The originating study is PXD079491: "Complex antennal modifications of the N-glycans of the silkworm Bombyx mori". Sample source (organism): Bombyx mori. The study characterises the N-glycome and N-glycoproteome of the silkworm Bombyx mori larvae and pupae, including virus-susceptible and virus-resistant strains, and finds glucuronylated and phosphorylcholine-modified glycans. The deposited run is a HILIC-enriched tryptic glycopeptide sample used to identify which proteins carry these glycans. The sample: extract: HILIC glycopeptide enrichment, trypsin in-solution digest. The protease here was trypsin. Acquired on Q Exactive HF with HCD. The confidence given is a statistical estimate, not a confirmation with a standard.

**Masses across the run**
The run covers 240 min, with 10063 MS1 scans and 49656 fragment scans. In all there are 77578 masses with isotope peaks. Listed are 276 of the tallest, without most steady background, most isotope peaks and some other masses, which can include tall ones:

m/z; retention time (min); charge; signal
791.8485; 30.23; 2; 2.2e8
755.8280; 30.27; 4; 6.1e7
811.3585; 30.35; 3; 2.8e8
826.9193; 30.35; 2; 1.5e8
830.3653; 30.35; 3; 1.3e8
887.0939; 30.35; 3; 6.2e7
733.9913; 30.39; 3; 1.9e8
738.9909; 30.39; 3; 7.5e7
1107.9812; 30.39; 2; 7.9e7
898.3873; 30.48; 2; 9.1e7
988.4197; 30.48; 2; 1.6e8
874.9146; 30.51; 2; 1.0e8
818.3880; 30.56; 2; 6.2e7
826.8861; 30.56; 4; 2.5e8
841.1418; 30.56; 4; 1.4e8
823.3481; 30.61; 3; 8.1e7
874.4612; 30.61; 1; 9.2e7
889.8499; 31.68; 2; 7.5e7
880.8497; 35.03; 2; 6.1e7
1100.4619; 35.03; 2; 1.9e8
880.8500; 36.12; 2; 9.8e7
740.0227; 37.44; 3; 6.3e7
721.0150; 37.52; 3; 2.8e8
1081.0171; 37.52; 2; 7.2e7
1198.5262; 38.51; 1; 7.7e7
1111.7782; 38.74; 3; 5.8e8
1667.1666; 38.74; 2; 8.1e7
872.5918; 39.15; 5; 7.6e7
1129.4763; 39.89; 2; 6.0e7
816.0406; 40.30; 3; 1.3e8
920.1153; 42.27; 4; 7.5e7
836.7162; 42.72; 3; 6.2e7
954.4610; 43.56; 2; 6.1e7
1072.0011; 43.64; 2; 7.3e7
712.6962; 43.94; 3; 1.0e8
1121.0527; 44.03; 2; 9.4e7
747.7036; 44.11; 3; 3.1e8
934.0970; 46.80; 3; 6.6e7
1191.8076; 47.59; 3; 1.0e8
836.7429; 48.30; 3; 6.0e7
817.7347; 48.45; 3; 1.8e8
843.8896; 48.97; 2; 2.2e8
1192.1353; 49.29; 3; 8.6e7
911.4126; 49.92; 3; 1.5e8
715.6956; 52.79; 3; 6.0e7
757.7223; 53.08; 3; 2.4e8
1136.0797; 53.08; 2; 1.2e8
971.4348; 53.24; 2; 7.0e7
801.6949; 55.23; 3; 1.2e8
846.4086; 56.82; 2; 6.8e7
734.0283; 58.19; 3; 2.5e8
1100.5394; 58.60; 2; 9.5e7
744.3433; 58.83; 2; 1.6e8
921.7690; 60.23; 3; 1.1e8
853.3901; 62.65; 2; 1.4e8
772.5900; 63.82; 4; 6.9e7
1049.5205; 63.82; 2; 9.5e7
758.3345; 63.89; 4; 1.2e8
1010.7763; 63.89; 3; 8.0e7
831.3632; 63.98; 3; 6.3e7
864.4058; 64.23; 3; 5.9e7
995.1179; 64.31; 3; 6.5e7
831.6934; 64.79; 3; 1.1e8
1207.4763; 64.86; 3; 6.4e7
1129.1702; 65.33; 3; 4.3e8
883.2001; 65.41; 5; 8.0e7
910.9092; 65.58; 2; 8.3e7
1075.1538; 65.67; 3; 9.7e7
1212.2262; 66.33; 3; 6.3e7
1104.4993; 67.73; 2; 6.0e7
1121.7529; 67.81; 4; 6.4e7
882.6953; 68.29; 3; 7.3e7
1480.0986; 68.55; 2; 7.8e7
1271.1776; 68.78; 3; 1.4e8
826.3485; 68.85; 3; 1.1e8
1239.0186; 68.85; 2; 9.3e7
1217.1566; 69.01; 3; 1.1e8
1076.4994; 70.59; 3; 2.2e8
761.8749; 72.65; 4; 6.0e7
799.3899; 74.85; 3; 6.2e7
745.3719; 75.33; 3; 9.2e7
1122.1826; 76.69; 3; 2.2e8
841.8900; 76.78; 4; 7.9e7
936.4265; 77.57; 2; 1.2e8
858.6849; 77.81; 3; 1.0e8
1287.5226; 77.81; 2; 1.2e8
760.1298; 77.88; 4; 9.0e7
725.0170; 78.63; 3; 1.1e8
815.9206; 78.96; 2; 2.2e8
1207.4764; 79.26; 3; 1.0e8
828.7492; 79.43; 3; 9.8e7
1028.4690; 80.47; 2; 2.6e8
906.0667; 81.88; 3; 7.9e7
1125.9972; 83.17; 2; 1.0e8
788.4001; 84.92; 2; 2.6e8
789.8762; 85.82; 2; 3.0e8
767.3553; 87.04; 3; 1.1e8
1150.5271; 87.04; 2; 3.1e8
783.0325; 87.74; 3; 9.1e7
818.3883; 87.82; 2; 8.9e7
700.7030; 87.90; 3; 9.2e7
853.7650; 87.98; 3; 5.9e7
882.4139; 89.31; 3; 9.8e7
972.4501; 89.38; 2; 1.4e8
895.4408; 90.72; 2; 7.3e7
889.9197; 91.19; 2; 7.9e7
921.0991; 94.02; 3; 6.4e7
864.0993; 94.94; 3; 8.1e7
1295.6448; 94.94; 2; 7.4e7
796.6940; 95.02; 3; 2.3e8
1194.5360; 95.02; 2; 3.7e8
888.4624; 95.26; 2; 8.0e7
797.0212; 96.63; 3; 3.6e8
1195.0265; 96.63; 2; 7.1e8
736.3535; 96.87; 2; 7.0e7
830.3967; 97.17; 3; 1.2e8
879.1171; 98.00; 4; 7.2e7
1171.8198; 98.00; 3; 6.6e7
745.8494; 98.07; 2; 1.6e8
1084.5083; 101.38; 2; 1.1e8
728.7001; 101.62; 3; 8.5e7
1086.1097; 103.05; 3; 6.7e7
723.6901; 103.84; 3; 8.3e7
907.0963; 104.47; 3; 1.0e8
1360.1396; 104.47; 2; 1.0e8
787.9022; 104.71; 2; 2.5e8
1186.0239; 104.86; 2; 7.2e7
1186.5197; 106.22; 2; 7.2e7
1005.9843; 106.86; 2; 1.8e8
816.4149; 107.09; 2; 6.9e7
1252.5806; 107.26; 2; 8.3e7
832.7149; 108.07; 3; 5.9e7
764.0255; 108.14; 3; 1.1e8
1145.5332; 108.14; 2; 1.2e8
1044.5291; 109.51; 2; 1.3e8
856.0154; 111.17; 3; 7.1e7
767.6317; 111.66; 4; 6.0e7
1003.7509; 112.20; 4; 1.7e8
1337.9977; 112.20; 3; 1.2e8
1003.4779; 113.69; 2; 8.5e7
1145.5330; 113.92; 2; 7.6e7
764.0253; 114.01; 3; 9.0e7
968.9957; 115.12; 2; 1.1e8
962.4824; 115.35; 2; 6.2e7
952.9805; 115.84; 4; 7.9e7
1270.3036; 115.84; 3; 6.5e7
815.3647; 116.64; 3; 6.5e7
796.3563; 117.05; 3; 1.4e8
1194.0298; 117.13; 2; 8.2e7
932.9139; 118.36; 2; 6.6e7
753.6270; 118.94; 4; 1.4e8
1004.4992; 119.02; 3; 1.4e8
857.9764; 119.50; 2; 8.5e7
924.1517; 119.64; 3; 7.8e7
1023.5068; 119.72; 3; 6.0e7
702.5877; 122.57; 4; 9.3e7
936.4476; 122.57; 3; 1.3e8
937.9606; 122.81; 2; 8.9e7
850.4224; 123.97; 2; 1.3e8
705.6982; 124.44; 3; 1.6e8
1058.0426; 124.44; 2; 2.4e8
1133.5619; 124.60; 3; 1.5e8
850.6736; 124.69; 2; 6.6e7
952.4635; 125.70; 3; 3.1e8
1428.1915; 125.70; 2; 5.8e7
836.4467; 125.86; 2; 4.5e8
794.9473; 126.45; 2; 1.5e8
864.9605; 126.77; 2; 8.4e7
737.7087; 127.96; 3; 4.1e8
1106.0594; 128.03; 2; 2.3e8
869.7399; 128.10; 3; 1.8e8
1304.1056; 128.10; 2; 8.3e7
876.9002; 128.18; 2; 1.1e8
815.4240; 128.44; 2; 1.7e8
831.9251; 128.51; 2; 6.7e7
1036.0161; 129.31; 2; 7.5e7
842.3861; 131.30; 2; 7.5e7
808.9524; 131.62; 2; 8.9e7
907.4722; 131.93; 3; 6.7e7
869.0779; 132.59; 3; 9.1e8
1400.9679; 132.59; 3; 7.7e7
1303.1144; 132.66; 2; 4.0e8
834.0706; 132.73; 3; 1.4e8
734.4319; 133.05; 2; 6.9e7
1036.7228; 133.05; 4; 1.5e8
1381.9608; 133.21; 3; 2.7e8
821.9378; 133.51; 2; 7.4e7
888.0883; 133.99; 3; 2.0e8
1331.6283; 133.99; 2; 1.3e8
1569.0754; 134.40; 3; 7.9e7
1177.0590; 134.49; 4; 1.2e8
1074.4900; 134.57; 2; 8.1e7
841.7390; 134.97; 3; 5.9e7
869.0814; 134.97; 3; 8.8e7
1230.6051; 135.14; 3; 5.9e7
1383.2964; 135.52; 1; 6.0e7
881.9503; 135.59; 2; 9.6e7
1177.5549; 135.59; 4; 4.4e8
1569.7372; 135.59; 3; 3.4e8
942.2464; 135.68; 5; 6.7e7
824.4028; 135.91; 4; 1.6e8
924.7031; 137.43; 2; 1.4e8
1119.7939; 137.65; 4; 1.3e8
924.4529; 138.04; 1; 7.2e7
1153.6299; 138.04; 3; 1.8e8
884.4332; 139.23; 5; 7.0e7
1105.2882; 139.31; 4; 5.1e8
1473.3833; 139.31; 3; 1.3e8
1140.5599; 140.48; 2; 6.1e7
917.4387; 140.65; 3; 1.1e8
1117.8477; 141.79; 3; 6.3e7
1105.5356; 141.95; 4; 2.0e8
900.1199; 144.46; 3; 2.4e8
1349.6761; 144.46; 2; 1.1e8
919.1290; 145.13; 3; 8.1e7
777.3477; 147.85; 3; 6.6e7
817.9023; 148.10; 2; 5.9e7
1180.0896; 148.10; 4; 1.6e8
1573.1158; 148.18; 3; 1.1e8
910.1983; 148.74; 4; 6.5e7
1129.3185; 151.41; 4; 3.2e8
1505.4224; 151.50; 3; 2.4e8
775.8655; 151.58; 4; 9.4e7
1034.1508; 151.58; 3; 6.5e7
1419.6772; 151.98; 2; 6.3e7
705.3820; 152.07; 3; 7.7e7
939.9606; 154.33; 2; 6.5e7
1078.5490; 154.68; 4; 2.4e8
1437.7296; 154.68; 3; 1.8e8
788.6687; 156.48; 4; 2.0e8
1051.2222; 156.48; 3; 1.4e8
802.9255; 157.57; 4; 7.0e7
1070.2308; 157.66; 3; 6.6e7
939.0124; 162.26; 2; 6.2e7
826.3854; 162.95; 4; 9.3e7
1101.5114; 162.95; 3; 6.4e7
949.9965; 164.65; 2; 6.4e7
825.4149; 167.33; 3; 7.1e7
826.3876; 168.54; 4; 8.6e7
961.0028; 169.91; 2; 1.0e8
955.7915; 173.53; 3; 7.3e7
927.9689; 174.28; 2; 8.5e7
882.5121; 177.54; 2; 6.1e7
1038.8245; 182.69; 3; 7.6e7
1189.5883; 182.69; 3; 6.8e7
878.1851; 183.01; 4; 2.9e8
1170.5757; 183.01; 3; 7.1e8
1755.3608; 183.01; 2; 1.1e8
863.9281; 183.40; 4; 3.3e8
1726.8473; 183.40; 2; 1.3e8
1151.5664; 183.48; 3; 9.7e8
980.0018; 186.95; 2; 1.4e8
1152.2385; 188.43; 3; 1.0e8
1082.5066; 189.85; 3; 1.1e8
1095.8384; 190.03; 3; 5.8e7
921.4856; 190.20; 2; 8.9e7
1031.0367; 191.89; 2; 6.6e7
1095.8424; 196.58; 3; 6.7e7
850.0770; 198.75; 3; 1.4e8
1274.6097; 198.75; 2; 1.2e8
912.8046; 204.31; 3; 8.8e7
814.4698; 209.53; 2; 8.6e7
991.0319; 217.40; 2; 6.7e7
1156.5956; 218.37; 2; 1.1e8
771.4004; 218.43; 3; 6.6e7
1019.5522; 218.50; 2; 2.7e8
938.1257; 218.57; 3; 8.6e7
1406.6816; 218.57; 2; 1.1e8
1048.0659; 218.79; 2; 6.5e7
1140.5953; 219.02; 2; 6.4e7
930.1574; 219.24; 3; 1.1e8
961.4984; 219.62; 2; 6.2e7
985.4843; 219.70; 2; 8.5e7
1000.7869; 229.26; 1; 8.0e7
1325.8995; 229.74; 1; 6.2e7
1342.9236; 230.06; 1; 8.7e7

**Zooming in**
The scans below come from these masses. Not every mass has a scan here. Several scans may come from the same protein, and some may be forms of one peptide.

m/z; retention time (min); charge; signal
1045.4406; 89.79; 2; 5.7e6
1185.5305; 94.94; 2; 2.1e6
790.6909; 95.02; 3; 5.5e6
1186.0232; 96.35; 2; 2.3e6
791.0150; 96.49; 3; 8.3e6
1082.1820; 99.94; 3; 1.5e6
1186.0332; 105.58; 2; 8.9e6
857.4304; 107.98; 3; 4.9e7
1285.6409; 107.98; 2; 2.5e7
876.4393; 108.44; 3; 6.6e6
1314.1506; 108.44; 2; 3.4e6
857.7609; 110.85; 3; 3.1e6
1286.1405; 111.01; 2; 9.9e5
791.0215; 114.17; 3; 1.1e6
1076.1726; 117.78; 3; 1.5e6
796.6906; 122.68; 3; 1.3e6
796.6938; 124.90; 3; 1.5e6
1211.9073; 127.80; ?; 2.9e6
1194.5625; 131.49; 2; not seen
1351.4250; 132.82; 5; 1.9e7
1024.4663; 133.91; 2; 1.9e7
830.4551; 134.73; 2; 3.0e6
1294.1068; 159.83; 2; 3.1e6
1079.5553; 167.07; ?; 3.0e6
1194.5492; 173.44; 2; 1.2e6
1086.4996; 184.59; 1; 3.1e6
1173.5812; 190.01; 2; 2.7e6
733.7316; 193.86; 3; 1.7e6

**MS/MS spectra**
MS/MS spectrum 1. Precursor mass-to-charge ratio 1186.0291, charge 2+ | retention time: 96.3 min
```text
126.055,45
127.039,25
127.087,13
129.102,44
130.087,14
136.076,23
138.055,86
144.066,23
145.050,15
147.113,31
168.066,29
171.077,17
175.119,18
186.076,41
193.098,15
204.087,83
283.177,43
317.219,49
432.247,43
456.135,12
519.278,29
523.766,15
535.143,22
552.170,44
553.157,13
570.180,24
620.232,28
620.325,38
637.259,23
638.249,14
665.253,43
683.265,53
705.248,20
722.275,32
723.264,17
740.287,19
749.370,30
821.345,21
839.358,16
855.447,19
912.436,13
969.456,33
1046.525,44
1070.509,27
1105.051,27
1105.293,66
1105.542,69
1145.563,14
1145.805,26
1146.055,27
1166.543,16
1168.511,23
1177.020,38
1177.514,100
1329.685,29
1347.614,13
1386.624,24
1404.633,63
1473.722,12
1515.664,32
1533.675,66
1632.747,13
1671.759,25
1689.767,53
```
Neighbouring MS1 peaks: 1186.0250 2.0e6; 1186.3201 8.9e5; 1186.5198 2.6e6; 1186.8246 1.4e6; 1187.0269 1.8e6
First choice: (-17.03)-QDNDNIGVEGYNTGYETSNGIK
Confidence: fairly high, 90%
Source protein: LCP18 (692371, O96052)
Annotated peaks:
129.10: y1-H2O
130.09: y1-NH3
136.08: immonium Y
147.11: y1
317.22: y3
456.14: b4
552.17: b5-H2O
553.16: b5-NH3
570.18: b5
665.25: b6-H2O
683.27: b6
722.28: b7-H2O
723.26: b7-NH3
740.29: b7
821.35: b8-H2O
839.36: b8
1166.54: y11-NH3
1177.02: prec-H2O++
1177.51: prec-NH3++
1386.62: y13-NH3
1515.66: y14-NH3
1671.76: y16-NH3

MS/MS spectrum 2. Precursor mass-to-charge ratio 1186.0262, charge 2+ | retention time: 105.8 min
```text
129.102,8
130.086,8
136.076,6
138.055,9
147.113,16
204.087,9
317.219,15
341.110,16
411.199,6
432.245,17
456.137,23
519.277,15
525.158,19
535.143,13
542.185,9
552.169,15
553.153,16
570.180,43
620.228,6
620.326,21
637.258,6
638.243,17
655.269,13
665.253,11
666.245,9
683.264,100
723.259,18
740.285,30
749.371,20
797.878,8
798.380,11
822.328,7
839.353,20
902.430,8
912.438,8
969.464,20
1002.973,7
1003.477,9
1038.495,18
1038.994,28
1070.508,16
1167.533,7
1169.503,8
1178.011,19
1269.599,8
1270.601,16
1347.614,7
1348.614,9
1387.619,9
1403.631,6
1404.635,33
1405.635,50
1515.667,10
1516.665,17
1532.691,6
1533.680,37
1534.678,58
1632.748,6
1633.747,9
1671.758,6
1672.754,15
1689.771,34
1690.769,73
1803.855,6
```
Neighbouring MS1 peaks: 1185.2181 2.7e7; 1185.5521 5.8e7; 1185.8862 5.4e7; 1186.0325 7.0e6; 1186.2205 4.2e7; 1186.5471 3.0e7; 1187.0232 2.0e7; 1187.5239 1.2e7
Same precursor as scan 1, but 10 min later. Shared peaks include that scan's b4, b5, b6, b7, b8, y1 and y3.
First choice: (-17.03)-QDNDNIGVEGYNTGYETSNGIK
Confidence: fairly high, 90%
Source protein: LCP18 (692371, O96052)
Annotated peaks:
129.10: y1-H2O
130.09: y1-NH3
136.08: immonium Y
147.11: y1
317.22: y3
341.11: b3
456.14: b4
542.19: a5
552.17: b5-H2O
553.15: b5-NH3
570.18: b5
655.27: a6
665.25: b6-H2O
683.26: b6
723.26: b7-NH3
740.29: b7
822.33: b8-NH3
839.35: b8
1515.67: y14-NH3
1516.67: y14-NH3 isotope
1532.69: y14
1671.76: y16-NH3

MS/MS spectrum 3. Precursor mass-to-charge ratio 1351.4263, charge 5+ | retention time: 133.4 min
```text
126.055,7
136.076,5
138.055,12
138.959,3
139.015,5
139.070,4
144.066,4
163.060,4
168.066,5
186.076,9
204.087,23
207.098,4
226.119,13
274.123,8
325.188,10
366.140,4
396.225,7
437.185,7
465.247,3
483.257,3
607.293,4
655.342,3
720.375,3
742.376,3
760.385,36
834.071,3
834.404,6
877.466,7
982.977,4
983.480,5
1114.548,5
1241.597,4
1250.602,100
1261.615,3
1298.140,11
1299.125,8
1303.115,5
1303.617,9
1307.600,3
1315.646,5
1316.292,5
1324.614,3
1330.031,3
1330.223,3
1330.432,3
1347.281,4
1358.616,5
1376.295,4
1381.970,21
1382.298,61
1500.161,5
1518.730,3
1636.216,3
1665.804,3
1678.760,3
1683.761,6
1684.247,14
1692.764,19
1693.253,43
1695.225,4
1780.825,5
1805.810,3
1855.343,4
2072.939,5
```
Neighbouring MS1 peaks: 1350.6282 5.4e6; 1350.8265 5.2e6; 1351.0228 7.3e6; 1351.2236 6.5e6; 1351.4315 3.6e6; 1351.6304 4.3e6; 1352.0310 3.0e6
First choice: no confident match

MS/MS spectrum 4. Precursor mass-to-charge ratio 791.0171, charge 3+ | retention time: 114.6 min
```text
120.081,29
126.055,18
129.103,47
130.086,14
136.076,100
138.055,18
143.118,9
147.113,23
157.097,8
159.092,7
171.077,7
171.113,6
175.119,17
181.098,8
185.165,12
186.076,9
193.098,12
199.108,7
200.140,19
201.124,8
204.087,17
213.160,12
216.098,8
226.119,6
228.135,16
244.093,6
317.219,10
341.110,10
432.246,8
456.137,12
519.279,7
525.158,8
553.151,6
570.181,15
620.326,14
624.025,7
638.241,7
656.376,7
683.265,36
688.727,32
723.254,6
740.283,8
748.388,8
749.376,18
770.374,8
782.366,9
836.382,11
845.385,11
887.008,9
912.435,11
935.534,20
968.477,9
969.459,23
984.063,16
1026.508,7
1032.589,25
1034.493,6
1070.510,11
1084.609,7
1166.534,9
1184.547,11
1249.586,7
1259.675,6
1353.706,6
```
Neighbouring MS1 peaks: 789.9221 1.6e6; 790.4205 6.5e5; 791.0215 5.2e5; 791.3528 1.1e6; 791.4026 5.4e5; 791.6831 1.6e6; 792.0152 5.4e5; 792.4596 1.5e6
The same neutral mass as scan 2, in a different charge state, but 9 min later. The peaks in common include scan 2's b3, b4, b5, b6, b7, y1 and y3.
First choice: (-17.03)-QDNDNIGVEGYNTGYETSNGIK
Confidence: fairly high, 90%
Source protein: LCP18 (692371, O96052)
Annotated peaks:
129.10: y1-H2O
130.09: y1-NH3
136.08: immonium Y
147.11: y1
317.22: y3
341.11: b3
456.14: b4
553.15: b5-NH3
570.18: b5
683.27: b6
723.25: b7-NH3
740.28: b7
748.39: y7
836.38: y16-NH3++
968.48: y9
1166.53: y11-NH3

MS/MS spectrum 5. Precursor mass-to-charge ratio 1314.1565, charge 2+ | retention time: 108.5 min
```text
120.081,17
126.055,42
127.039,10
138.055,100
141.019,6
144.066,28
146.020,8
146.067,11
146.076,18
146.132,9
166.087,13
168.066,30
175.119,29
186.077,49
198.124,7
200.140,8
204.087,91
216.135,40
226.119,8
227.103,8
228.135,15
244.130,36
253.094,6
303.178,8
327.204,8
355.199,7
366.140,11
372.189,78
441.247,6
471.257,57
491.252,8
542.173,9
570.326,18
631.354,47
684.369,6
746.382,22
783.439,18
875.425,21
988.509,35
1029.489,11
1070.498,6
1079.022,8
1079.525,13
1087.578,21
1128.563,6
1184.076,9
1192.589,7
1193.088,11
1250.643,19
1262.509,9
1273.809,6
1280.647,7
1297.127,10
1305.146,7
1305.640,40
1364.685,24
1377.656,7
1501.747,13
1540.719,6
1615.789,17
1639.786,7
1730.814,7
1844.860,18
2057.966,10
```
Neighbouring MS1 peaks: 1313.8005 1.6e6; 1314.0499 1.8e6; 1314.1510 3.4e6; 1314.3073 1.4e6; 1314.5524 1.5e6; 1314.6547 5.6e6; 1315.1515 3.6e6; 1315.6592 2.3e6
First choice: (+57.02)-SVQVVNVNDNHNYVLEDNTLQR
Confidence: medium, 75%
Source protein: GB1/RHD3-type G domain-containing protein (101737960, A0A8R2ANI8), if the peptide is right
Annotated peaks:
175.12: y1
200.14: VQ-CO internal
216.14: a2
226.12: b2-H2O
228.14: VQ internal
244.13: b2
303.18: y2
327.20: VQV internal
372.19: b3
441.25: QVVN internal
471.26: b4
570.33: b5
631.35: y5
684.37: b6
746.38: y6
783.44: b7
875.43: y7
988.51: y8
1029.49: y17++
1079.02: y18++
1079.53: y18++ isotope
1087.58: y9
1128.56: y19++
1184.08: y20-NH3++
1192.59: y20++
1193.09: y20++ isotope
1250.64: y10
1305.15: prec-H2O++
1305.64: prec-NH3++
1364.69: y11
1377.66: b12
1501.75: y12
1540.72: b13
1615.79: y13
1639.79: b14
1730.81: y14
1844.86: y15
2057.97: y17

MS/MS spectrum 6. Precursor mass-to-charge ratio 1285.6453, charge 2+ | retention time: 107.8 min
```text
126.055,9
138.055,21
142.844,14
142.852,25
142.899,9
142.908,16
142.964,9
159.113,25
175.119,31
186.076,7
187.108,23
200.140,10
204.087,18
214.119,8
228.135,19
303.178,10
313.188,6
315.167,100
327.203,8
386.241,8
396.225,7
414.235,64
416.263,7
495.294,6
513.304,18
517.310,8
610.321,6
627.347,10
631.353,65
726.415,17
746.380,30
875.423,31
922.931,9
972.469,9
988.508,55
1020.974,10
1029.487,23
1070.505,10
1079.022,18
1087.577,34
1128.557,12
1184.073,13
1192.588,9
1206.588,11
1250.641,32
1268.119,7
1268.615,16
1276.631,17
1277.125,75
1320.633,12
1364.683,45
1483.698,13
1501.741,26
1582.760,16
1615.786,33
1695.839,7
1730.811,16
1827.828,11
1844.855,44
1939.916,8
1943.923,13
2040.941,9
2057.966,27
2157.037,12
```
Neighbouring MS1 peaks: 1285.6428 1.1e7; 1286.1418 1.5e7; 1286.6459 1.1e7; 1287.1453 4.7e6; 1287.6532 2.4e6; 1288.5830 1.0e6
First choice: SVQVVNVNDNHNYVLEDNTLQR
Confidence: high, 99%
Source protein: GB1/RHD3-type G domain-containing protein (101737960, A0A8R2ANI8)
Annotated peaks:
159.11: a2
175.12: y1
187.11: b2
200.14: VQ-CO internal
214.12: VN internal
228.14: VQ internal
303.18: y2
313.19: VVN internal
315.17: b3
327.20: VQV internal
386.24: a4
396.23: b4-H2O
414.24: b4
416.26: y3
495.29: b5-H2O
513.30: b5
517.31: y4
610.32: b6-NH3
627.35: b6
631.35: y5
726.42: b7
746.38: y6
875.42: y7
922.93: y15++
972.47: y16++
988.51: y8
1020.97: y17-NH3++
1029.49: y17++
1070.51: y18-NH3++
1079.02: y18++
1087.58: y9
1128.56: y19++
1184.07: y20-NH3++
1192.59: y20++
1206.59: b11
1250.64: y10
1276.63: prec-H2O++
1277.13: prec-NH3++
1320.63: b12
1364.68: y11
1483.70: b13
1501.74: y12
1582.76: b14
1615.79: y13
1695.84: b15
1730.81: y14
1827.83: y15-NH3
1844.86: y15
1939.92: b17
1943.92: y16
2040.94: y17-NH3
2057.97: y17
2157.04: y18

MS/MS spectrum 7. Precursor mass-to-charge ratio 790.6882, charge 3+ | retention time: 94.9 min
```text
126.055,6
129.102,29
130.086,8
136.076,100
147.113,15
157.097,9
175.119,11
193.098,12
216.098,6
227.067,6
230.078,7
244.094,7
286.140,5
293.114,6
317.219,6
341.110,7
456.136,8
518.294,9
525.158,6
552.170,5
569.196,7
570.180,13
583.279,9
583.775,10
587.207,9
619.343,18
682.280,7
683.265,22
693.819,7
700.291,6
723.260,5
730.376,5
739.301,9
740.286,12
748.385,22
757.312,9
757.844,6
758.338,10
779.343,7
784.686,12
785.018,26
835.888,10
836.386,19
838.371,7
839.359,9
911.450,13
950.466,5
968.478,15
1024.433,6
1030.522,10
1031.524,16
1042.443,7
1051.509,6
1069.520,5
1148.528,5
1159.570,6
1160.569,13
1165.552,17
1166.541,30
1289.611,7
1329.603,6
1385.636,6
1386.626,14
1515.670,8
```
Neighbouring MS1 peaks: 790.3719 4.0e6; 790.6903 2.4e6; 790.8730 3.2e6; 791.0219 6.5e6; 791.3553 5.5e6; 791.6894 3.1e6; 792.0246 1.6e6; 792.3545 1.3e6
Compared with scan 4, this peptide measures about 0.99 Da lighter. Shared peaks include scan 4's y1, y3, y7 and y9.
First choice: QDNDNIGVEGYNT(-18.01)GYETSNGIK
Confidence: fairly high, 85%
Source protein: LCP18 (692371, O96052)
Annotated peaks:
129.10: y1-H2O
130.09: y1-NH3
136.08: immonium Y
147.11: y1
157.10: GV internal
216.10: a2
227.07: b2-NH3
230.08: DN internal
244.09: b2
286.14: GVE internal
293.11: YE internal
317.22: y3
341.11: b3-NH3
456.14: b4-NH3
518.29: y5
569.20: b5-H2O
570.18: b5-NH3
583.28: y11++
583.78: y11++ isotope
587.21: b5
619.34: y6
682.28: b6-H2O
683.27: b6-NH3
700.29: b6
730.38: y7-H2O
739.30: b7-H2O
740.29: b7-NH3
748.39: y7
757.31: b7
757.84: y14++
784.69: prec-H2O+++
785.02: prec-NH3+++
835.89: y16++
836.39: y16++ isotope
838.37: b8-H2O
839.36: b8-NH3
911.45: y8
950.47: y9-H2O
968.48: y9
1024.43: b10-H2O
1042.44: b10
1051.51: y10
1148.53: y11-NH3
1165.55: y11
1385.64: y13

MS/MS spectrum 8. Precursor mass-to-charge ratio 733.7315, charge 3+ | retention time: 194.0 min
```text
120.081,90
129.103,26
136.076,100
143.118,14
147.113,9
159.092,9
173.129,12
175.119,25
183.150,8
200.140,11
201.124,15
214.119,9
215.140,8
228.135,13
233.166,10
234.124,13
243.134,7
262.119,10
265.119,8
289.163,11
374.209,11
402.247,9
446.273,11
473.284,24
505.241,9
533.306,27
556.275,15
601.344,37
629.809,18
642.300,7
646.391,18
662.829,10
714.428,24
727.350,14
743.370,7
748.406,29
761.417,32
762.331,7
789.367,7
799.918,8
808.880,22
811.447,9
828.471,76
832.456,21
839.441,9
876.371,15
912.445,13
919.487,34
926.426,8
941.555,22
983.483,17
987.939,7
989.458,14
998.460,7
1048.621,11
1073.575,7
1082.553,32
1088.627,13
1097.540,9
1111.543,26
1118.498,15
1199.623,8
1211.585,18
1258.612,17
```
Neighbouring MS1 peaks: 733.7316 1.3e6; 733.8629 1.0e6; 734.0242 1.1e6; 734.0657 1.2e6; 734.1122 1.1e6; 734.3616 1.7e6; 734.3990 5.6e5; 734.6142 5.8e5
First choice: LSLMQHMAAQFINLQAINR
Confidence: high, 99%
Source protein: GB1/RHD3-type G domain-containing protein (101737960, A0A8R2ANI8)
Annotated peaks:
120.08: immonium F
173.13: a2
175.12: y1
200.14: IN-CO internal
201.12: b2
228.14: IN internal
289.16: y2
402.25: y3
473.28: y4
556.28: b10++
601.34: y5
629.81: b11++
714.43: y6
743.37: b13++
799.92: b14++
811.45: y7-NH3
828.47: y7
912.45: b8
941.56: y8
983.48: b9
1088.63: y9
1111.54: b10
1258.61: b11
Probably mixed in: SSGGGTTDVNIEYSADLSALSR, charge 3, m/z 734.03; its peaks: y4 446.27, y5 533.31, y6 646.39, y7 761.42, b9 762.33, y8 832.46, b10 876.37, y9 919.49, b11 989.46, y10 1082.55, b12 1118.50

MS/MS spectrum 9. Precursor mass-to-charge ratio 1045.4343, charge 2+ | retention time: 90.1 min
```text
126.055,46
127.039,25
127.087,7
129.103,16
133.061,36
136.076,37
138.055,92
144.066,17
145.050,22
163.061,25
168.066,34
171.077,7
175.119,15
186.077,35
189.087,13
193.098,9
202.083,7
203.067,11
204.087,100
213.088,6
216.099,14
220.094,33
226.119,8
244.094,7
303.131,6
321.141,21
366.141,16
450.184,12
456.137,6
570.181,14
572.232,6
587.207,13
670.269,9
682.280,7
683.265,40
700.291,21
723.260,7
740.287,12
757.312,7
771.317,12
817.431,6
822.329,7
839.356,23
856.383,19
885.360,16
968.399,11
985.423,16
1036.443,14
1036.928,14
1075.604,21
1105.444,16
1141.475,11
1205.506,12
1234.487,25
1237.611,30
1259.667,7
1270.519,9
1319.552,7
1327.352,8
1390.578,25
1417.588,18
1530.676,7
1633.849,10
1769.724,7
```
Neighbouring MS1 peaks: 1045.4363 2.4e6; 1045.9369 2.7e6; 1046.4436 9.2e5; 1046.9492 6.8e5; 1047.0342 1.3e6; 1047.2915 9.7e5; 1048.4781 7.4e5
Compared with scan 7, this peptide measures about 280.19 Da lighter. Shared peaks include scan 7's b2, b5, b6 and b7. Moved by the same mass: scan 7's y10 to 771.32 (y7 here), y11 to 885.36 (y8 here), y13 to 1105.44 (y10 here).
First choice: QDNDNIGVEGYNTGYETSN
Confidence: high, 99%
Source protein: LCP18 (692371, O96052)
Annotated peaks:
133.06: y1
136.08: immonium Y
171.08: TS-H2O internal
189.09: TS internal
202.08: y2-H2O
203.07: y2-NH3
216.10: a2
220.09: y2
244.09: b2
303.13: y3-H2O
321.14: y3
450.18: y4
456.14: b4-NH3
570.18: b5-NH3
587.21: b5
670.27: y6
682.28: b6-H2O
683.27: b6-NH3
700.29: b6
740.29: b7-NH3
757.31: b7
771.32: y7
839.36: b8-NH3
856.38: b8
885.36: y8
968.40: b9-NH3
985.42: b9
1036.93: prec-NH3++
1105.44: y10
1205.51: b11
1234.49: y11
1319.55: b12
1390.58: y13
1769.72: b16

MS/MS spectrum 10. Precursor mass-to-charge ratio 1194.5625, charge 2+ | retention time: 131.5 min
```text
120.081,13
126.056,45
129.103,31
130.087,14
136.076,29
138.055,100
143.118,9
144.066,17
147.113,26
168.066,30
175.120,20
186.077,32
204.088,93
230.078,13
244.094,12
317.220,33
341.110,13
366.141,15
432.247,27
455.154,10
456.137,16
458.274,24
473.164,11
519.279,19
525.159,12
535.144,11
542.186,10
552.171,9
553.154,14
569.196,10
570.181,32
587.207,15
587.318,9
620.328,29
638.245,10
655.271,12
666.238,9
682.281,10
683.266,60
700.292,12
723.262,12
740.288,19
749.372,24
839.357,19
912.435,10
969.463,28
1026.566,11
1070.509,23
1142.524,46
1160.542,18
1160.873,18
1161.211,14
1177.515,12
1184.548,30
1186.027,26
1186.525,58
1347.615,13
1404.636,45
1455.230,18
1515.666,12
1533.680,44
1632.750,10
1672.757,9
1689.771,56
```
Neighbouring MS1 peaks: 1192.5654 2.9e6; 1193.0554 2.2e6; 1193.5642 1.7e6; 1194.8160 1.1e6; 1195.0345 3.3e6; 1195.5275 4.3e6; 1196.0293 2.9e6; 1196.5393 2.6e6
Compared with scan 7, the neutral mass is about 18.07 Da heavier. Shared peaks include that scan's b2, b5, b6, y1 and y3.
First choice: QDNDNIGVEGYNTGYETSNGIK
Confidence: fairly high, 90%
Source protein: LCP18 (692371, O96052)
Annotated peaks:
129.10: y1-H2O
130.09: y1-NH3
136.08: immonium Y
147.11: y1
244.09: b2
317.22: y3
341.11: b3-NH3
455.15: b4-H2O
456.14: b4-NH3
473.16: b4
569.20: b5-H2O
570.18: b5-NH3
587.21: b5
682.28: b6-H2O
683.27: b6-NH3
700.29: b6
740.29: b7-NH3
839.36: b8-NH3
1186.03: prec-NH3++
1186.53: prec-NH3++ isotope
1515.67: y14-NH3

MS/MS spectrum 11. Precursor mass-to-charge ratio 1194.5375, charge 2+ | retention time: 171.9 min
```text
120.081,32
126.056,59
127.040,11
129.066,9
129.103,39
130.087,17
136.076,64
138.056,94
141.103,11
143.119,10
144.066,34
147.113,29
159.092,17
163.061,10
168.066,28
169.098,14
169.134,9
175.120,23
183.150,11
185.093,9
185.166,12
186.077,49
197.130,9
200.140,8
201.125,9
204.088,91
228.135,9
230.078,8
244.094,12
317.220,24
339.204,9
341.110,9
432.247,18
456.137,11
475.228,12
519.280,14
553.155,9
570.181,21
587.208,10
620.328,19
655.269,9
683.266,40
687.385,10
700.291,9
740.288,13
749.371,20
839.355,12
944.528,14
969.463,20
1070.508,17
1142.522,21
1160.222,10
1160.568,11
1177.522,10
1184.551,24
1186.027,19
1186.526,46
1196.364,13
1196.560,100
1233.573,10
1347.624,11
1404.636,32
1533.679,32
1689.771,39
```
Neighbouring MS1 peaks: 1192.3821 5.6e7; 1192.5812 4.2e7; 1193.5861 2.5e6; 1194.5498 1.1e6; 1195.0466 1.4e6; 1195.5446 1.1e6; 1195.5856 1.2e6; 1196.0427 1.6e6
The same precursor as scan 10, but 40 min later. The peaks in common include scan 10's b2, b5, b6, y1 and y3.
First choice: QDNDNIGVEGYNTGYETSNGIK
Confidence: low, 60%
Source protein: LCP18 (692371, O96052), if the peptide is right
Annotated peaks:
129.10: y1-H2O
130.09: y1-NH3
136.08: immonium Y
147.11: y1
244.09: b2
317.22: y3
341.11: b3-NH3
456.14: b4-NH3
570.18: b5-NH3
587.21: b5
683.27: b6-NH3
700.29: b6
740.29: b7-NH3
839.36: b8-NH3
1186.03: prec-NH3++
1186.53: prec-NH3++ isotope

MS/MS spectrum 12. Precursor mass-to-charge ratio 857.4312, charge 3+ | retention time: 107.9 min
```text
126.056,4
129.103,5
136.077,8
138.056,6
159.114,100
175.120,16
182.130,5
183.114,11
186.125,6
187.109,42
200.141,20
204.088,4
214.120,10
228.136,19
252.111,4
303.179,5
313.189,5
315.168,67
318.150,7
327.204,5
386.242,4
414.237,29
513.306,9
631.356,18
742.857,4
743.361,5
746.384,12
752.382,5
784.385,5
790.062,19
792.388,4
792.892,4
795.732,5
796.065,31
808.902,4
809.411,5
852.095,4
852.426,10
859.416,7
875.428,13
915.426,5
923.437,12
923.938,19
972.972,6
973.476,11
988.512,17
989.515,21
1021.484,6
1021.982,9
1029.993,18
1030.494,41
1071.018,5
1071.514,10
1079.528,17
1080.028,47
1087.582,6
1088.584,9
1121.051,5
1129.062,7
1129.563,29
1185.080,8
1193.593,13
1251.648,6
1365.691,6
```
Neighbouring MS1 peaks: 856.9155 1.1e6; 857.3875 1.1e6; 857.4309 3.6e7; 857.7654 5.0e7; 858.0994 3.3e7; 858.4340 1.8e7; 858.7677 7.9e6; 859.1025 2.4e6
The same neutral mass as scan 6, in a different charge state and at about the same time. Shared peaks include scan 6's b5, y1, y2, y5, y6, y7, y8 and y9.
First choice: SVQVVNVNDNHNYVLEDNTLQR
Confidence: high, 99%
Source protein: GB1/RHD3-type G domain-containing protein (101737960, A0A8R2ANI8)
Annotated peaks:
136.08: immonium Y
159.11: a2
175.12: y1
187.11: b2
303.18: y2
313.19: VVN internal
315.17: b3
327.20: VQV internal
386.24: a4
414.24: b4
513.31: b5
631.36: y5
742.86: y12-NH3++
743.36: y12-NH3++ isotope
746.38: y6
875.43: y7
988.51: y8
989.52: y8 isotope
1087.58: y9

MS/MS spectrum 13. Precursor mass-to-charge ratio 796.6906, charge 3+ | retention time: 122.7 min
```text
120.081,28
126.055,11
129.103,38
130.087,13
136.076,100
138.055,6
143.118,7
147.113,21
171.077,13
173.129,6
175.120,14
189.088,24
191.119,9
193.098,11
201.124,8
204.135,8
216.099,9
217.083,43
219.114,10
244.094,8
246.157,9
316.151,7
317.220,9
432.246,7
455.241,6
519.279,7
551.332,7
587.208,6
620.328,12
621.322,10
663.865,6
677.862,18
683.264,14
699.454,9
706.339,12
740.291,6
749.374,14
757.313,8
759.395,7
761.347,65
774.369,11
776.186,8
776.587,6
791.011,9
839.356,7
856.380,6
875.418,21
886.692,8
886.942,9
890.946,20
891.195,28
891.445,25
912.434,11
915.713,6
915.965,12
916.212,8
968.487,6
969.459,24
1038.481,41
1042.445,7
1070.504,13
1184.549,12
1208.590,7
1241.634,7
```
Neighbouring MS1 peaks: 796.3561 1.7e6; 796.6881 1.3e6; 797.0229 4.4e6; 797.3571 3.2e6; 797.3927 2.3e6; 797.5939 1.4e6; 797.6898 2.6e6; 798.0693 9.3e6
The same neutral mass as scan 10, in a different charge state, but 9 min earlier. The peaks in common include scan 10's b2, b5, y1 and y3.
First choice: QDNDNIGVEGYNTGYETSNGIK
Confidence: fairly high, 90%
Source protein: LCP18 (692371, O96052)
Annotated peaks:
129.10: y1-H2O
130.09: y1-NH3
136.08: immonium Y
147.11: y1
216.10: a2
244.09: b2
317.22: y3
587.21: b5
683.26: b6-NH3
740.29: b7-NH3
757.31: b7
791.01: prec-NH3+++
839.36: b8-NH3
856.38: b8
1042.45: b10

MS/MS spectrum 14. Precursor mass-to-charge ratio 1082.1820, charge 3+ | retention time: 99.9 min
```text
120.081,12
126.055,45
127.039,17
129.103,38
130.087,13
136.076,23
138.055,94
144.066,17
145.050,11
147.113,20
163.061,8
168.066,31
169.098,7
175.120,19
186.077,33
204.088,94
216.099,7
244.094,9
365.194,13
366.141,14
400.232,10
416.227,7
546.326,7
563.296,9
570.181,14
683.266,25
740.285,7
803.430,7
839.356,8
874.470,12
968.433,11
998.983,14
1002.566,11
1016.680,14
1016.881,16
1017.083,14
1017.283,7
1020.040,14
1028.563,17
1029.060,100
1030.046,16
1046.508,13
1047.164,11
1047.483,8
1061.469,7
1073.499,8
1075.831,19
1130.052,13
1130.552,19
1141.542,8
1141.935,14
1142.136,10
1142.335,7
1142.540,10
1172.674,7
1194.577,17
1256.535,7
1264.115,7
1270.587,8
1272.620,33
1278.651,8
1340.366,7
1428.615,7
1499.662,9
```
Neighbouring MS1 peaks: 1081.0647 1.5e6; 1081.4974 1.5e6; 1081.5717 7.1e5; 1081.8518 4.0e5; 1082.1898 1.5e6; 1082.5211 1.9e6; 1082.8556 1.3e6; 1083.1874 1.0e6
First choice: QDNDNIGVEGYNTGYETSNGIKAQETGQLK with an M+1 precursor
Confidence: low, 60%
Runners-up: QDNDN(+0.98)IGVEGYNTGYETSNGIKAQETGQLK (very low, 15%); QDN(+0.98)DNIGVEGYNTGYETSNGIKAQETGQLK (very low, 10%)
Deamidation and a 13C precursor both add about 1 Da.
Source protein: LCP18 (692371, O96052)
Annotated peaks for the leading candidate:
129.10: y1-H2O
130.09: y1-NH3
136.08: immonium Y
147.11: y1
216.10: a2
244.09: b2
546.33: y5
570.18: b5-NH3
683.27: b6-NH3
740.29: b7-NH3
803.43: y7
839.36: b8-NH3
874.47: y8
1002.57: y9
1075.83: prec-H2O+++
1130.05: y21++
1130.55: y21++ isotope
1172.67: y11
1194.58: y22++
1264.12: y24-NH3++
1272.62: y24++

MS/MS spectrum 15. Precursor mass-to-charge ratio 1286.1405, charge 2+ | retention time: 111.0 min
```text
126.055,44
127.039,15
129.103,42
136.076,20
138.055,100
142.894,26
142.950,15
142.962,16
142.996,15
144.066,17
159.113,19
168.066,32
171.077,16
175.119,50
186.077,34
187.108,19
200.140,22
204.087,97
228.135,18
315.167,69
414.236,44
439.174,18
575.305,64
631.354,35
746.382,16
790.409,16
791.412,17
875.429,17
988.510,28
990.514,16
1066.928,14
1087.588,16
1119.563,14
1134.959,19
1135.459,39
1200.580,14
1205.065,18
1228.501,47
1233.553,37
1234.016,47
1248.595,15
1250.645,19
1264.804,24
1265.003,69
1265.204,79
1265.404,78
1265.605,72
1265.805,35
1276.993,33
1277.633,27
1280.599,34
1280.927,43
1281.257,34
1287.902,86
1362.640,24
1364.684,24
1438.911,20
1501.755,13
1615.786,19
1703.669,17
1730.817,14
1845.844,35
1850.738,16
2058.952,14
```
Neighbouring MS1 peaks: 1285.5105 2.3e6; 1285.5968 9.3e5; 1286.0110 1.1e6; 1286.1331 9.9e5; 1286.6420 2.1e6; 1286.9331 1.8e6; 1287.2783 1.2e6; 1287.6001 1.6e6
Compared with scan 6, this peptide measures about 0.99 Da heavier. Shared peaks include scan 6's y7, y8, y9, y10, y11, y12, y13 and y14. Moved by the same mass: scan 6's y15 to 1845.84, y17 to 2058.95.
First choice: SVQVVNVN(+0.98)DNHNYVLEDNTLQR
Confidence: fairly high, 95%
Source protein: GB1/RHD3-type G domain-containing protein (101737960, A0A8R2ANI8)
Annotated peaks:
136.08: immonium Y
159.11: a2
175.12: y1
187.11: b2
315.17: b3
414.24: b4
631.35: y5
746.38: y6
875.43: y7
988.51: y8
1087.59: y9
1250.65: y10
1364.68: y11
1501.76: y12
1615.79: y13
1730.82: y14
1845.84: y15
2058.95: y17

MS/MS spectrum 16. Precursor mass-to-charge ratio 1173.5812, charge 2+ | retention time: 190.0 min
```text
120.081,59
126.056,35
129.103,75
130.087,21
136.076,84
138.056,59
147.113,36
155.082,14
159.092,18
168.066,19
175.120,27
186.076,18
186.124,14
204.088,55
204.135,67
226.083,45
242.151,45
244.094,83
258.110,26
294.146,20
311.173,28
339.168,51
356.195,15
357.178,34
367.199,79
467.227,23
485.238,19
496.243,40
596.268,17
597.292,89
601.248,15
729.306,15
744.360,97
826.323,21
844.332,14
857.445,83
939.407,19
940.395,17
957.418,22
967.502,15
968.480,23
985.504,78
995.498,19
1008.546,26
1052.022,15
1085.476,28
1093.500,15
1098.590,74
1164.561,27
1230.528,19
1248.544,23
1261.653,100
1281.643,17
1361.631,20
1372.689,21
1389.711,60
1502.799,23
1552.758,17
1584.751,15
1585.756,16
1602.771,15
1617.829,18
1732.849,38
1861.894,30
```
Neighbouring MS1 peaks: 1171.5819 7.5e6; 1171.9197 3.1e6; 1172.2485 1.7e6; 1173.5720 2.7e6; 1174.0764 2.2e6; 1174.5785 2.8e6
First choice: ENLQEDDLQYLQLFTEYGK
Confidence: high, 99%
Source protein: GB1/RHD3-type G domain-containing protein (101737960, A0A8R2ANI8)
Annotated peaks:
120.08: immonium F
129.10: y1-H2O
130.09: y1-NH3
136.08: immonium Y
147.11: y1
186.12: y2-H2O
204.14: y2
226.08: b2-H2O
242.15: LQ internal
244.09: b2
258.11: QE internal
339.17: b3-H2O
356.20: NLQ internal
357.18: b3
367.20: y3
467.23: b4-H2O
485.24: b4
496.24: y4
596.27: b5-H2O
597.29: y5
729.31: b6
744.36: y6
826.32: b7-H2O
844.33: b7
857.45: y7
939.41: b8-H2O
940.40: b8-NH3
957.42: b8
968.48: y8-NH3
985.50: y8
1052.02: y17++
1085.48: b9
1098.59: y9
1164.56: prec-H2O++
1230.53: b10-H2O
1248.54: b10
1261.65: y10
1361.63: b11
1372.69: y11-NH3
1389.71: y11
1502.80: y12
1584.75: b13-H2O
1585.76: b13-NH3
1602.77: b13
1617.83: y13
1732.85: y14
1861.89: y15

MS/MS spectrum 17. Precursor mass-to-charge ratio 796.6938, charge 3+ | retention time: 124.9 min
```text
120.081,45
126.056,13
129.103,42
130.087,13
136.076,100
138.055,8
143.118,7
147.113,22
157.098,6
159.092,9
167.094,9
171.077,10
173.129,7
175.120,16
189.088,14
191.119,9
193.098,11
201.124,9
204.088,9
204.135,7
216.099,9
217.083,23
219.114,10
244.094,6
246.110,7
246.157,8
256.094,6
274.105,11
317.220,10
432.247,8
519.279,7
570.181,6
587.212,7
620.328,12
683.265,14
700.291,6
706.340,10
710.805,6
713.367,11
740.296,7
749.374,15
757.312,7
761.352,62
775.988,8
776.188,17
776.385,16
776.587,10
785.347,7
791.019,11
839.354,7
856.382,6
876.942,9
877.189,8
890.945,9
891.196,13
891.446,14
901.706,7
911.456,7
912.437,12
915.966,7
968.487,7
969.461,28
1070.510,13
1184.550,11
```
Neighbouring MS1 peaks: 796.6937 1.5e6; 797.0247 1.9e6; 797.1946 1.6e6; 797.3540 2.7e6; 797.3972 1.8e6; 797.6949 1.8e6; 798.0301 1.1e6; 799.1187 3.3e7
Same precursor as scan 13, but 2 min later. The peaks in common include that scan's b2, b5, b7, b8, y1 and y3.
First choice: QDNDNIGVEGYNTGYETSNGIK
Confidence: fairly high, 90%
Source protein: LCP18 (692371, O96052)
Annotated peaks:
129.10: y1-H2O
130.09: y1-NH3
136.08: immonium Y
147.11: y1
216.10: a2
244.09: b2
317.22: y3
570.18: b5-NH3
587.21: b5
683.27: b6-NH3
700.29: b6
740.30: b7-NH3
757.31: b7
791.02: prec-NH3+++
839.35: b8-NH3
856.38: b8
911.46: y8
968.49: y9

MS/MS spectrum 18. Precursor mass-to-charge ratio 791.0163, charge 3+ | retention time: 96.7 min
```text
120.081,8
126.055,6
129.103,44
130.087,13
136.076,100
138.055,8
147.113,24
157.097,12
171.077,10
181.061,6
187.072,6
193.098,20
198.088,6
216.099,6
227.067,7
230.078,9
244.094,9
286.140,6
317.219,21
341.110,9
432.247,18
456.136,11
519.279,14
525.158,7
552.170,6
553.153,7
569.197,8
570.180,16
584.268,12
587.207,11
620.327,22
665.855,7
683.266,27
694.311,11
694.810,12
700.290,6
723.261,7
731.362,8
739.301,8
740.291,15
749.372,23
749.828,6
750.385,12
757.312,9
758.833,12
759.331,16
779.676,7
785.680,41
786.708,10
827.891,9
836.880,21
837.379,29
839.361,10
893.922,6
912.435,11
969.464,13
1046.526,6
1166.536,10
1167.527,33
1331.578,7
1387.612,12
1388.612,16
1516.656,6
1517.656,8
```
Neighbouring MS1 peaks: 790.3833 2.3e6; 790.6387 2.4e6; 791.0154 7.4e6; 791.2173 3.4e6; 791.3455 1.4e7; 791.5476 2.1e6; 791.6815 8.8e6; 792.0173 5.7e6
Same precursor as scan 4, but 18 min earlier. The peaks in common include scan 4's b3, b4, b5, b6, b7, y1 and y3.
First choice: (-17.03)-QDNDNIGVEGYNTGYETSNGIK
Confidence: fairly high, 90%
Source protein: LCP18 (692371, O96052)
Annotated peaks:
129.10: y1-H2O
130.09: y1-NH3
136.08: immonium Y
147.11: y1
227.07: b2
286.14: GVE internal
317.22: y3
341.11: b3
456.14: b4
552.17: b5-H2O
553.15: b5-NH3
570.18: b5
683.27: b6
723.26: b7-NH3
731.36: y7-NH3
740.29: b7
839.36: b8
1166.54: y11-NH3

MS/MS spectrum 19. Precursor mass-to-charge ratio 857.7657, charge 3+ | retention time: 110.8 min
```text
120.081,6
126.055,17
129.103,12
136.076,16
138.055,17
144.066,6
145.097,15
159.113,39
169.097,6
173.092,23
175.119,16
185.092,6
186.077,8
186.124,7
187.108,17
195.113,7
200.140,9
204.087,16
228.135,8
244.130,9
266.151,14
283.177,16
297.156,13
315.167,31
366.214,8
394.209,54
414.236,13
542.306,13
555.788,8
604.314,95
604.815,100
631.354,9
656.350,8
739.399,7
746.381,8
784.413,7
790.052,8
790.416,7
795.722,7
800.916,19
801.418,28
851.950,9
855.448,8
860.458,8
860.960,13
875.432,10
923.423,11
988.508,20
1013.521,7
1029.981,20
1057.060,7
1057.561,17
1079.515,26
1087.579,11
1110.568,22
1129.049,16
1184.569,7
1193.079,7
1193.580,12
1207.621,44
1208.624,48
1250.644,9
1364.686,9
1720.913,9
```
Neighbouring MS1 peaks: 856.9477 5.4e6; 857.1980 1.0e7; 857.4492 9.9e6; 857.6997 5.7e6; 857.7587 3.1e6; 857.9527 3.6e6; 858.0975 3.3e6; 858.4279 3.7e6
First choice: SVQVVNVNDN(+0.98)HNYVLEDNTLQR
Confidence: low, 45%
Runners-up: SVQVVNVN(+0.98)DNHNYVLEDNTLQR (low, 45%)
Positional isomers that this scan does not fully resolve.
Source protein: GB1/RHD3-type G domain-containing protein (101737960, A0A8R2ANI8)
Annotated peaks for the leading candidate:
136.08: immonium Y
159.11: a2
169.10: b2-H2O
175.12: y1
187.11: b2
297.16: b3-H2O
315.17: b3
414.24: b4
631.35: y5
746.38: y6
795.72: y20+++
875.43: y7
923.42: y15++
988.51: y8
1029.98: y17++
1079.52: y18++
1087.58: y9
1129.05: y19++
1184.57: y20-NH3++
1193.08: y20++
1193.58: y20++ isotope
1250.64: y10
1364.69: y11

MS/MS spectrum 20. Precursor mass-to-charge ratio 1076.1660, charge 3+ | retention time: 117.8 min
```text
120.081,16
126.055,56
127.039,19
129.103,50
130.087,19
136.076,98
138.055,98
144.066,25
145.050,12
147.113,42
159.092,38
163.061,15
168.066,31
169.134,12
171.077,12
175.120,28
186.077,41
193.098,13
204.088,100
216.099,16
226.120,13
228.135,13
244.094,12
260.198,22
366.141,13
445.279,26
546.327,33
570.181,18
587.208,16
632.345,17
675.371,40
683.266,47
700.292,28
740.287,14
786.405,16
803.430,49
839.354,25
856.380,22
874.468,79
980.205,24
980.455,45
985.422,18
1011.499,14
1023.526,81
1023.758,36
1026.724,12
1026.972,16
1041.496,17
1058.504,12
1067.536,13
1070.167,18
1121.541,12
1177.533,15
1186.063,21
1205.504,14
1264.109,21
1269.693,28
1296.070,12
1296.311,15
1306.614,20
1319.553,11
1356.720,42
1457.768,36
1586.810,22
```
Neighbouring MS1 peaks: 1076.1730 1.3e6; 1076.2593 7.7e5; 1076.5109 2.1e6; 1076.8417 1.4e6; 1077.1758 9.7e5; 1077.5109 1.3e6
Against scan 1, the neutral mass is about 855.43 Da heavier. The peaks in common include that scan's b5, b6, b7, b8 and y1.
First choice: (-17.03)-QDNDNIGVEGYNTGYETSNGIKAQETGQLK
Confidence: fairly high, 90%
Source protein: LCP18 (692371, O96052)
Annotated peaks:
129.10: y1-H2O
130.09: y1-NH3
136.08: immonium Y
147.11: y1
216.10: NT internal
228.14: NI internal
260.20: y2
445.28: y4
546.33: y5
570.18: b5
675.37: y6
683.27: b6
740.29: b7
786.41: y7-NH3
803.43: y7
839.35: b8
874.47: y8
1011.50: y19-NH3++
1070.17: prec-H2O+++
1121.54: y21-NH3++
1186.06: y22-NH3++
1264.11: y24-NH3++
1269.69: y12-NH3
1356.72: y13-NH3
1457.77: y14-NH3
1586.81: y15-NH3

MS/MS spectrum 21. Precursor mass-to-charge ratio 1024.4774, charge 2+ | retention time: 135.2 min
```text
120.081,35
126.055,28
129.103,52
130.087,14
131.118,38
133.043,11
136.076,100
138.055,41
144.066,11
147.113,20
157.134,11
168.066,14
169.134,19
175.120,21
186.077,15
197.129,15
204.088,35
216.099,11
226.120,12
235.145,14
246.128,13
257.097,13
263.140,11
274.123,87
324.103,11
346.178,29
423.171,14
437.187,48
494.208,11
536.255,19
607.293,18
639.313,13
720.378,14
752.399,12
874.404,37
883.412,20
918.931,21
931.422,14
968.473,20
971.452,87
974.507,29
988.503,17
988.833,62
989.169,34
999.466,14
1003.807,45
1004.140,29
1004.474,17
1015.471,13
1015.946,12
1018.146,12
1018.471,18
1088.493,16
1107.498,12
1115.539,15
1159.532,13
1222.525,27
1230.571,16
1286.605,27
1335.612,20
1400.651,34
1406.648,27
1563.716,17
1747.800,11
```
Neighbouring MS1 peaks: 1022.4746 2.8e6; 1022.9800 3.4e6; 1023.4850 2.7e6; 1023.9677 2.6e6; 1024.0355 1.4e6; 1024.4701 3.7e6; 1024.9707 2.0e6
First choice: VSNPSYNGNFSELSTEFR
Confidence: high, 99%
Source protein: GB1/RHD3-type G domain-containing protein (101737960, A0A8R2ANI8)
Annotated peaks:
120.08: immonium F
136.08: immonium Y
175.12: y1
639.31: y5
752.40: y6
874.40: y15++
931.42: y16++
968.47: y8
1015.47: prec-H2O++
1115.54: y9
1286.61: y11
1400.65: y12
1563.72: y13
1747.80: y15

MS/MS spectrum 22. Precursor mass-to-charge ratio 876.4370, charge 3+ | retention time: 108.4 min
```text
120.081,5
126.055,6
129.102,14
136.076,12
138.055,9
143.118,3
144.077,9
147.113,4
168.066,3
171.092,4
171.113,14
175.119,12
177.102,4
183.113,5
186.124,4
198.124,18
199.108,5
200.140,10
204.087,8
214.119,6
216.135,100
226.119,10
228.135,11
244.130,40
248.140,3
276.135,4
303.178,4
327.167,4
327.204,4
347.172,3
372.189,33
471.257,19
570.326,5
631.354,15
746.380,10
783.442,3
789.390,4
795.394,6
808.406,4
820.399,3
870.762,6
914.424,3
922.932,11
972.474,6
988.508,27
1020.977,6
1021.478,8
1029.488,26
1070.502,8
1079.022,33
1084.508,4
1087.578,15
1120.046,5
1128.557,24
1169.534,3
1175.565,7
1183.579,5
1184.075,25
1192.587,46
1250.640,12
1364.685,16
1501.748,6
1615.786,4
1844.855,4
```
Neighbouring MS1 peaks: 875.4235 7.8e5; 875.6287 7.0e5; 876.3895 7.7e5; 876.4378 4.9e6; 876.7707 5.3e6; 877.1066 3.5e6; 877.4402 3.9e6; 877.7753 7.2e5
Compared with scan 6, this peptide measures about 57.01 Da heavier. Shared peaks include that scan's y13, y15, y15++, y16++, y17++, y18++, y19++ and y20++. Moved by the same mass: that scan's b3 to 372.19, b4 to 471.26, b5 to 570.33, b7 to 783.44.
First choice: (+57.02)-SVQVVNVNDNHNYVLEDNTLQR
Confidence: medium, 70%
Source protein: GB1/RHD3-type G domain-containing protein (101737960, A0A8R2ANI8), if the peptide is right
Annotated peaks:
136.08: immonium Y
175.12: y1
186.12: VN-CO internal
200.14: VQ-CO internal
214.12: VN internal
216.14: a2
226.12: b2-H2O
228.14: VQ internal
244.13: b2
303.18: y2
327.20: VQV internal
372.19: b3
471.26: b4
570.33: b5
631.35: y5
746.38: y6
783.44: b7
795.39: y20+++
820.40: b14++
870.76: prec-NH3+++
914.42: y15-NH3++
922.93: y15++
972.47: y16++
988.51: y8
1020.98: y17-NH3++
1021.48: y17-NH3++ isotope
1029.49: y17++
1070.50: y18-NH3++
1079.02: y18++
1087.58: y9
1120.05: y19-NH3++
1128.56: y19++
1183.58: y20-H2O++
1184.08: y20-NH3++
1192.59: y20++
1250.64: y10
1364.69: y11
1501.75: y12
1615.79: y13
1844.86: y15

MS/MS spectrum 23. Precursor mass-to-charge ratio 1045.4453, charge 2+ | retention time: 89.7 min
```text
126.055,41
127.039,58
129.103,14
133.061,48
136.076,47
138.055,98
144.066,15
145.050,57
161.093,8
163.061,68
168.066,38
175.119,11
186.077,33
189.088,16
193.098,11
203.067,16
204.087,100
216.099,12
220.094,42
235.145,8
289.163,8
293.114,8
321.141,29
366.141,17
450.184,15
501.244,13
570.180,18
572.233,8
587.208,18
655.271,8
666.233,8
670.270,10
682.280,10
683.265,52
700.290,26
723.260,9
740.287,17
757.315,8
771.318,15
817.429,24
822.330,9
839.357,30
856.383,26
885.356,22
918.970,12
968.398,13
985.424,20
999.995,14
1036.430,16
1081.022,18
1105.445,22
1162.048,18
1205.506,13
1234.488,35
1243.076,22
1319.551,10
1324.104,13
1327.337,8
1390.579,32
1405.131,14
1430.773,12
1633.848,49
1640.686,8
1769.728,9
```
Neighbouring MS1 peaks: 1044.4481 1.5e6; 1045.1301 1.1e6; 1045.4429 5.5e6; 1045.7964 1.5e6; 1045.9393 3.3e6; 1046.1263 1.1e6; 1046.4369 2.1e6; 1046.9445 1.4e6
The same precursor as scan 9 and at about the same time. Recurring here: that scan's y3, y4, y6, y7, y8, y10, y11 and y13.
First choice: QDNDNIGVEGYNTGYETSN
Confidence: high, 99%
Source protein: LCP18 (692371, O96052)
Annotated peaks:
133.06: y1
136.08: immonium Y
161.09: TS-CO internal
189.09: TS internal
203.07: y2-NH3
216.10: a2
220.09: y2
293.11: YE internal
321.14: y3
450.18: y4
570.18: b5-NH3
587.21: b5
670.27: y6
682.28: b6-H2O
683.27: b6-NH3
700.29: b6
740.29: b7-NH3
757.32: b7
771.32: y7
839.36: b8-NH3
856.38: b8
885.36: y8
968.40: b9-NH3
985.42: b9
1036.43: prec-H2O++
1105.45: y10
1205.51: b11
1234.49: y11
1319.55: b12
1390.58: y13
1640.69: b15
1769.73: b16

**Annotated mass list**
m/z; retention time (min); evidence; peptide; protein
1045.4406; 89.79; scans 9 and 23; QDNDNIGVEGYNTGYETSN; LCP18 (O96052)
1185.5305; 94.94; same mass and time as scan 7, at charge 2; QDNDNIGVEGYNT(-18.01)GYETSNGIK; LCP18 (O96052)
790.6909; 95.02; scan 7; QDNDNIGVEGYNT(-18.01)GYETSNGIK; LCP18 (O96052)
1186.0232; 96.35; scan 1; (-17.03)-QDNDNIGVEGYNTGYETSNGIK; LCP18 (O96052)
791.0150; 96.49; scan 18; (-17.03)-QDNDNIGVEGYNTGYETSNGIK; LCP18 (O96052)
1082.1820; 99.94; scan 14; QDNDNIGVEGYNTGYETSNGIKAQETGQLK with an M+1 precursor (uncertain); LCP18 (O96052)
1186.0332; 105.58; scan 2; (-17.03)-QDNDNIGVEGYNTGYETSNGIK; LCP18 (O96052)
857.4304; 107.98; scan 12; SVQVVNVNDNHNYVLEDNTLQR; GB1/RHD3-type G domain-containing protein (A0A8R2ANI8)
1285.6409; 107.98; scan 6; SVQVVNVNDNHNYVLEDNTLQR; GB1/RHD3-type G domain-containing protein (A0A8R2ANI8)
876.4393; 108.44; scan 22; (+57.02)-SVQVVNVNDNHNYVLEDNTLQR (uncertain); GB1/RHD3-type G domain-containing protein (A0A8R2ANI8), if the peptide is right
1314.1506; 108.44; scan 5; (+57.02)-SVQVVNVNDNHNYVLEDNTLQR (uncertain); GB1/RHD3-type G domain-containing protein (A0A8R2ANI8), if the peptide is right
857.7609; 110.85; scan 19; SVQVVNVNDN(+0.98)HNYVLEDNTLQR (site uncertain); GB1/RHD3-type G domain-containing protein (A0A8R2ANI8)
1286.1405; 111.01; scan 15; SVQVVNVN(+0.98)DNHNYVLEDNTLQR; GB1/RHD3-type G domain-containing protein (A0A8R2ANI8)
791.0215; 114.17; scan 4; (-17.03)-QDNDNIGVEGYNTGYETSNGIK; LCP18 (O96052)
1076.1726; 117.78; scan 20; (-17.03)-QDNDNIGVEGYNTGYETSNGIKAQETGQLK; LCP18 (O96052)
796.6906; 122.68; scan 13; QDNDNIGVEGYNTGYETSNGIK; LCP18 (O96052)
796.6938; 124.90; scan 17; QDNDNIGVEGYNTGYETSNGIK; LCP18 (O96052)
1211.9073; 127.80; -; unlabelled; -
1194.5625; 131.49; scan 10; QDNDNIGVEGYNTGYETSNGIK; LCP18 (O96052)
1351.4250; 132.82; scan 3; unlabelled; -
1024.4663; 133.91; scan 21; VSNPSYNGNFSELSTEFR; GB1/RHD3-type G domain-containing protein (A0A8R2ANI8)
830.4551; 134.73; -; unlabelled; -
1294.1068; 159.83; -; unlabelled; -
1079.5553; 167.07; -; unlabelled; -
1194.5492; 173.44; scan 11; QDNDNIGVEGYNTGYETSNGIK (uncertain); LCP18 (O96052), if the peptide is right
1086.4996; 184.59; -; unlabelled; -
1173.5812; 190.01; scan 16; ENLQEDDLQYLQLFTEYGK; GB1/RHD3-type G domain-containing protein (A0A8R2ANI8)
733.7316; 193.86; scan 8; LSLMQHMAAQFINLQAINR; GB1/RHD3-type G domain-containing protein (A0A8R2ANI8)

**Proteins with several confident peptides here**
- Scans 1, 2, 4, 7, 9, 10, 13, 14, 17, 18, 20 and 23: 3 peptides of LCP18 (692371, O96052). These scans cover residues 30-59 of its 105 residues. Scan 11 may belong here too.
- Scans 6, 8, 12, 15, 16, 19 and 21: 4 peptides of GB1/RHD3-type G domain-containing protein (101737960, A0A8R2ANI8). These scans cover residues 6-27, 157-175, 253-270 and 561-579 of its 745 residues. Scans 5 and 22 may belong here too.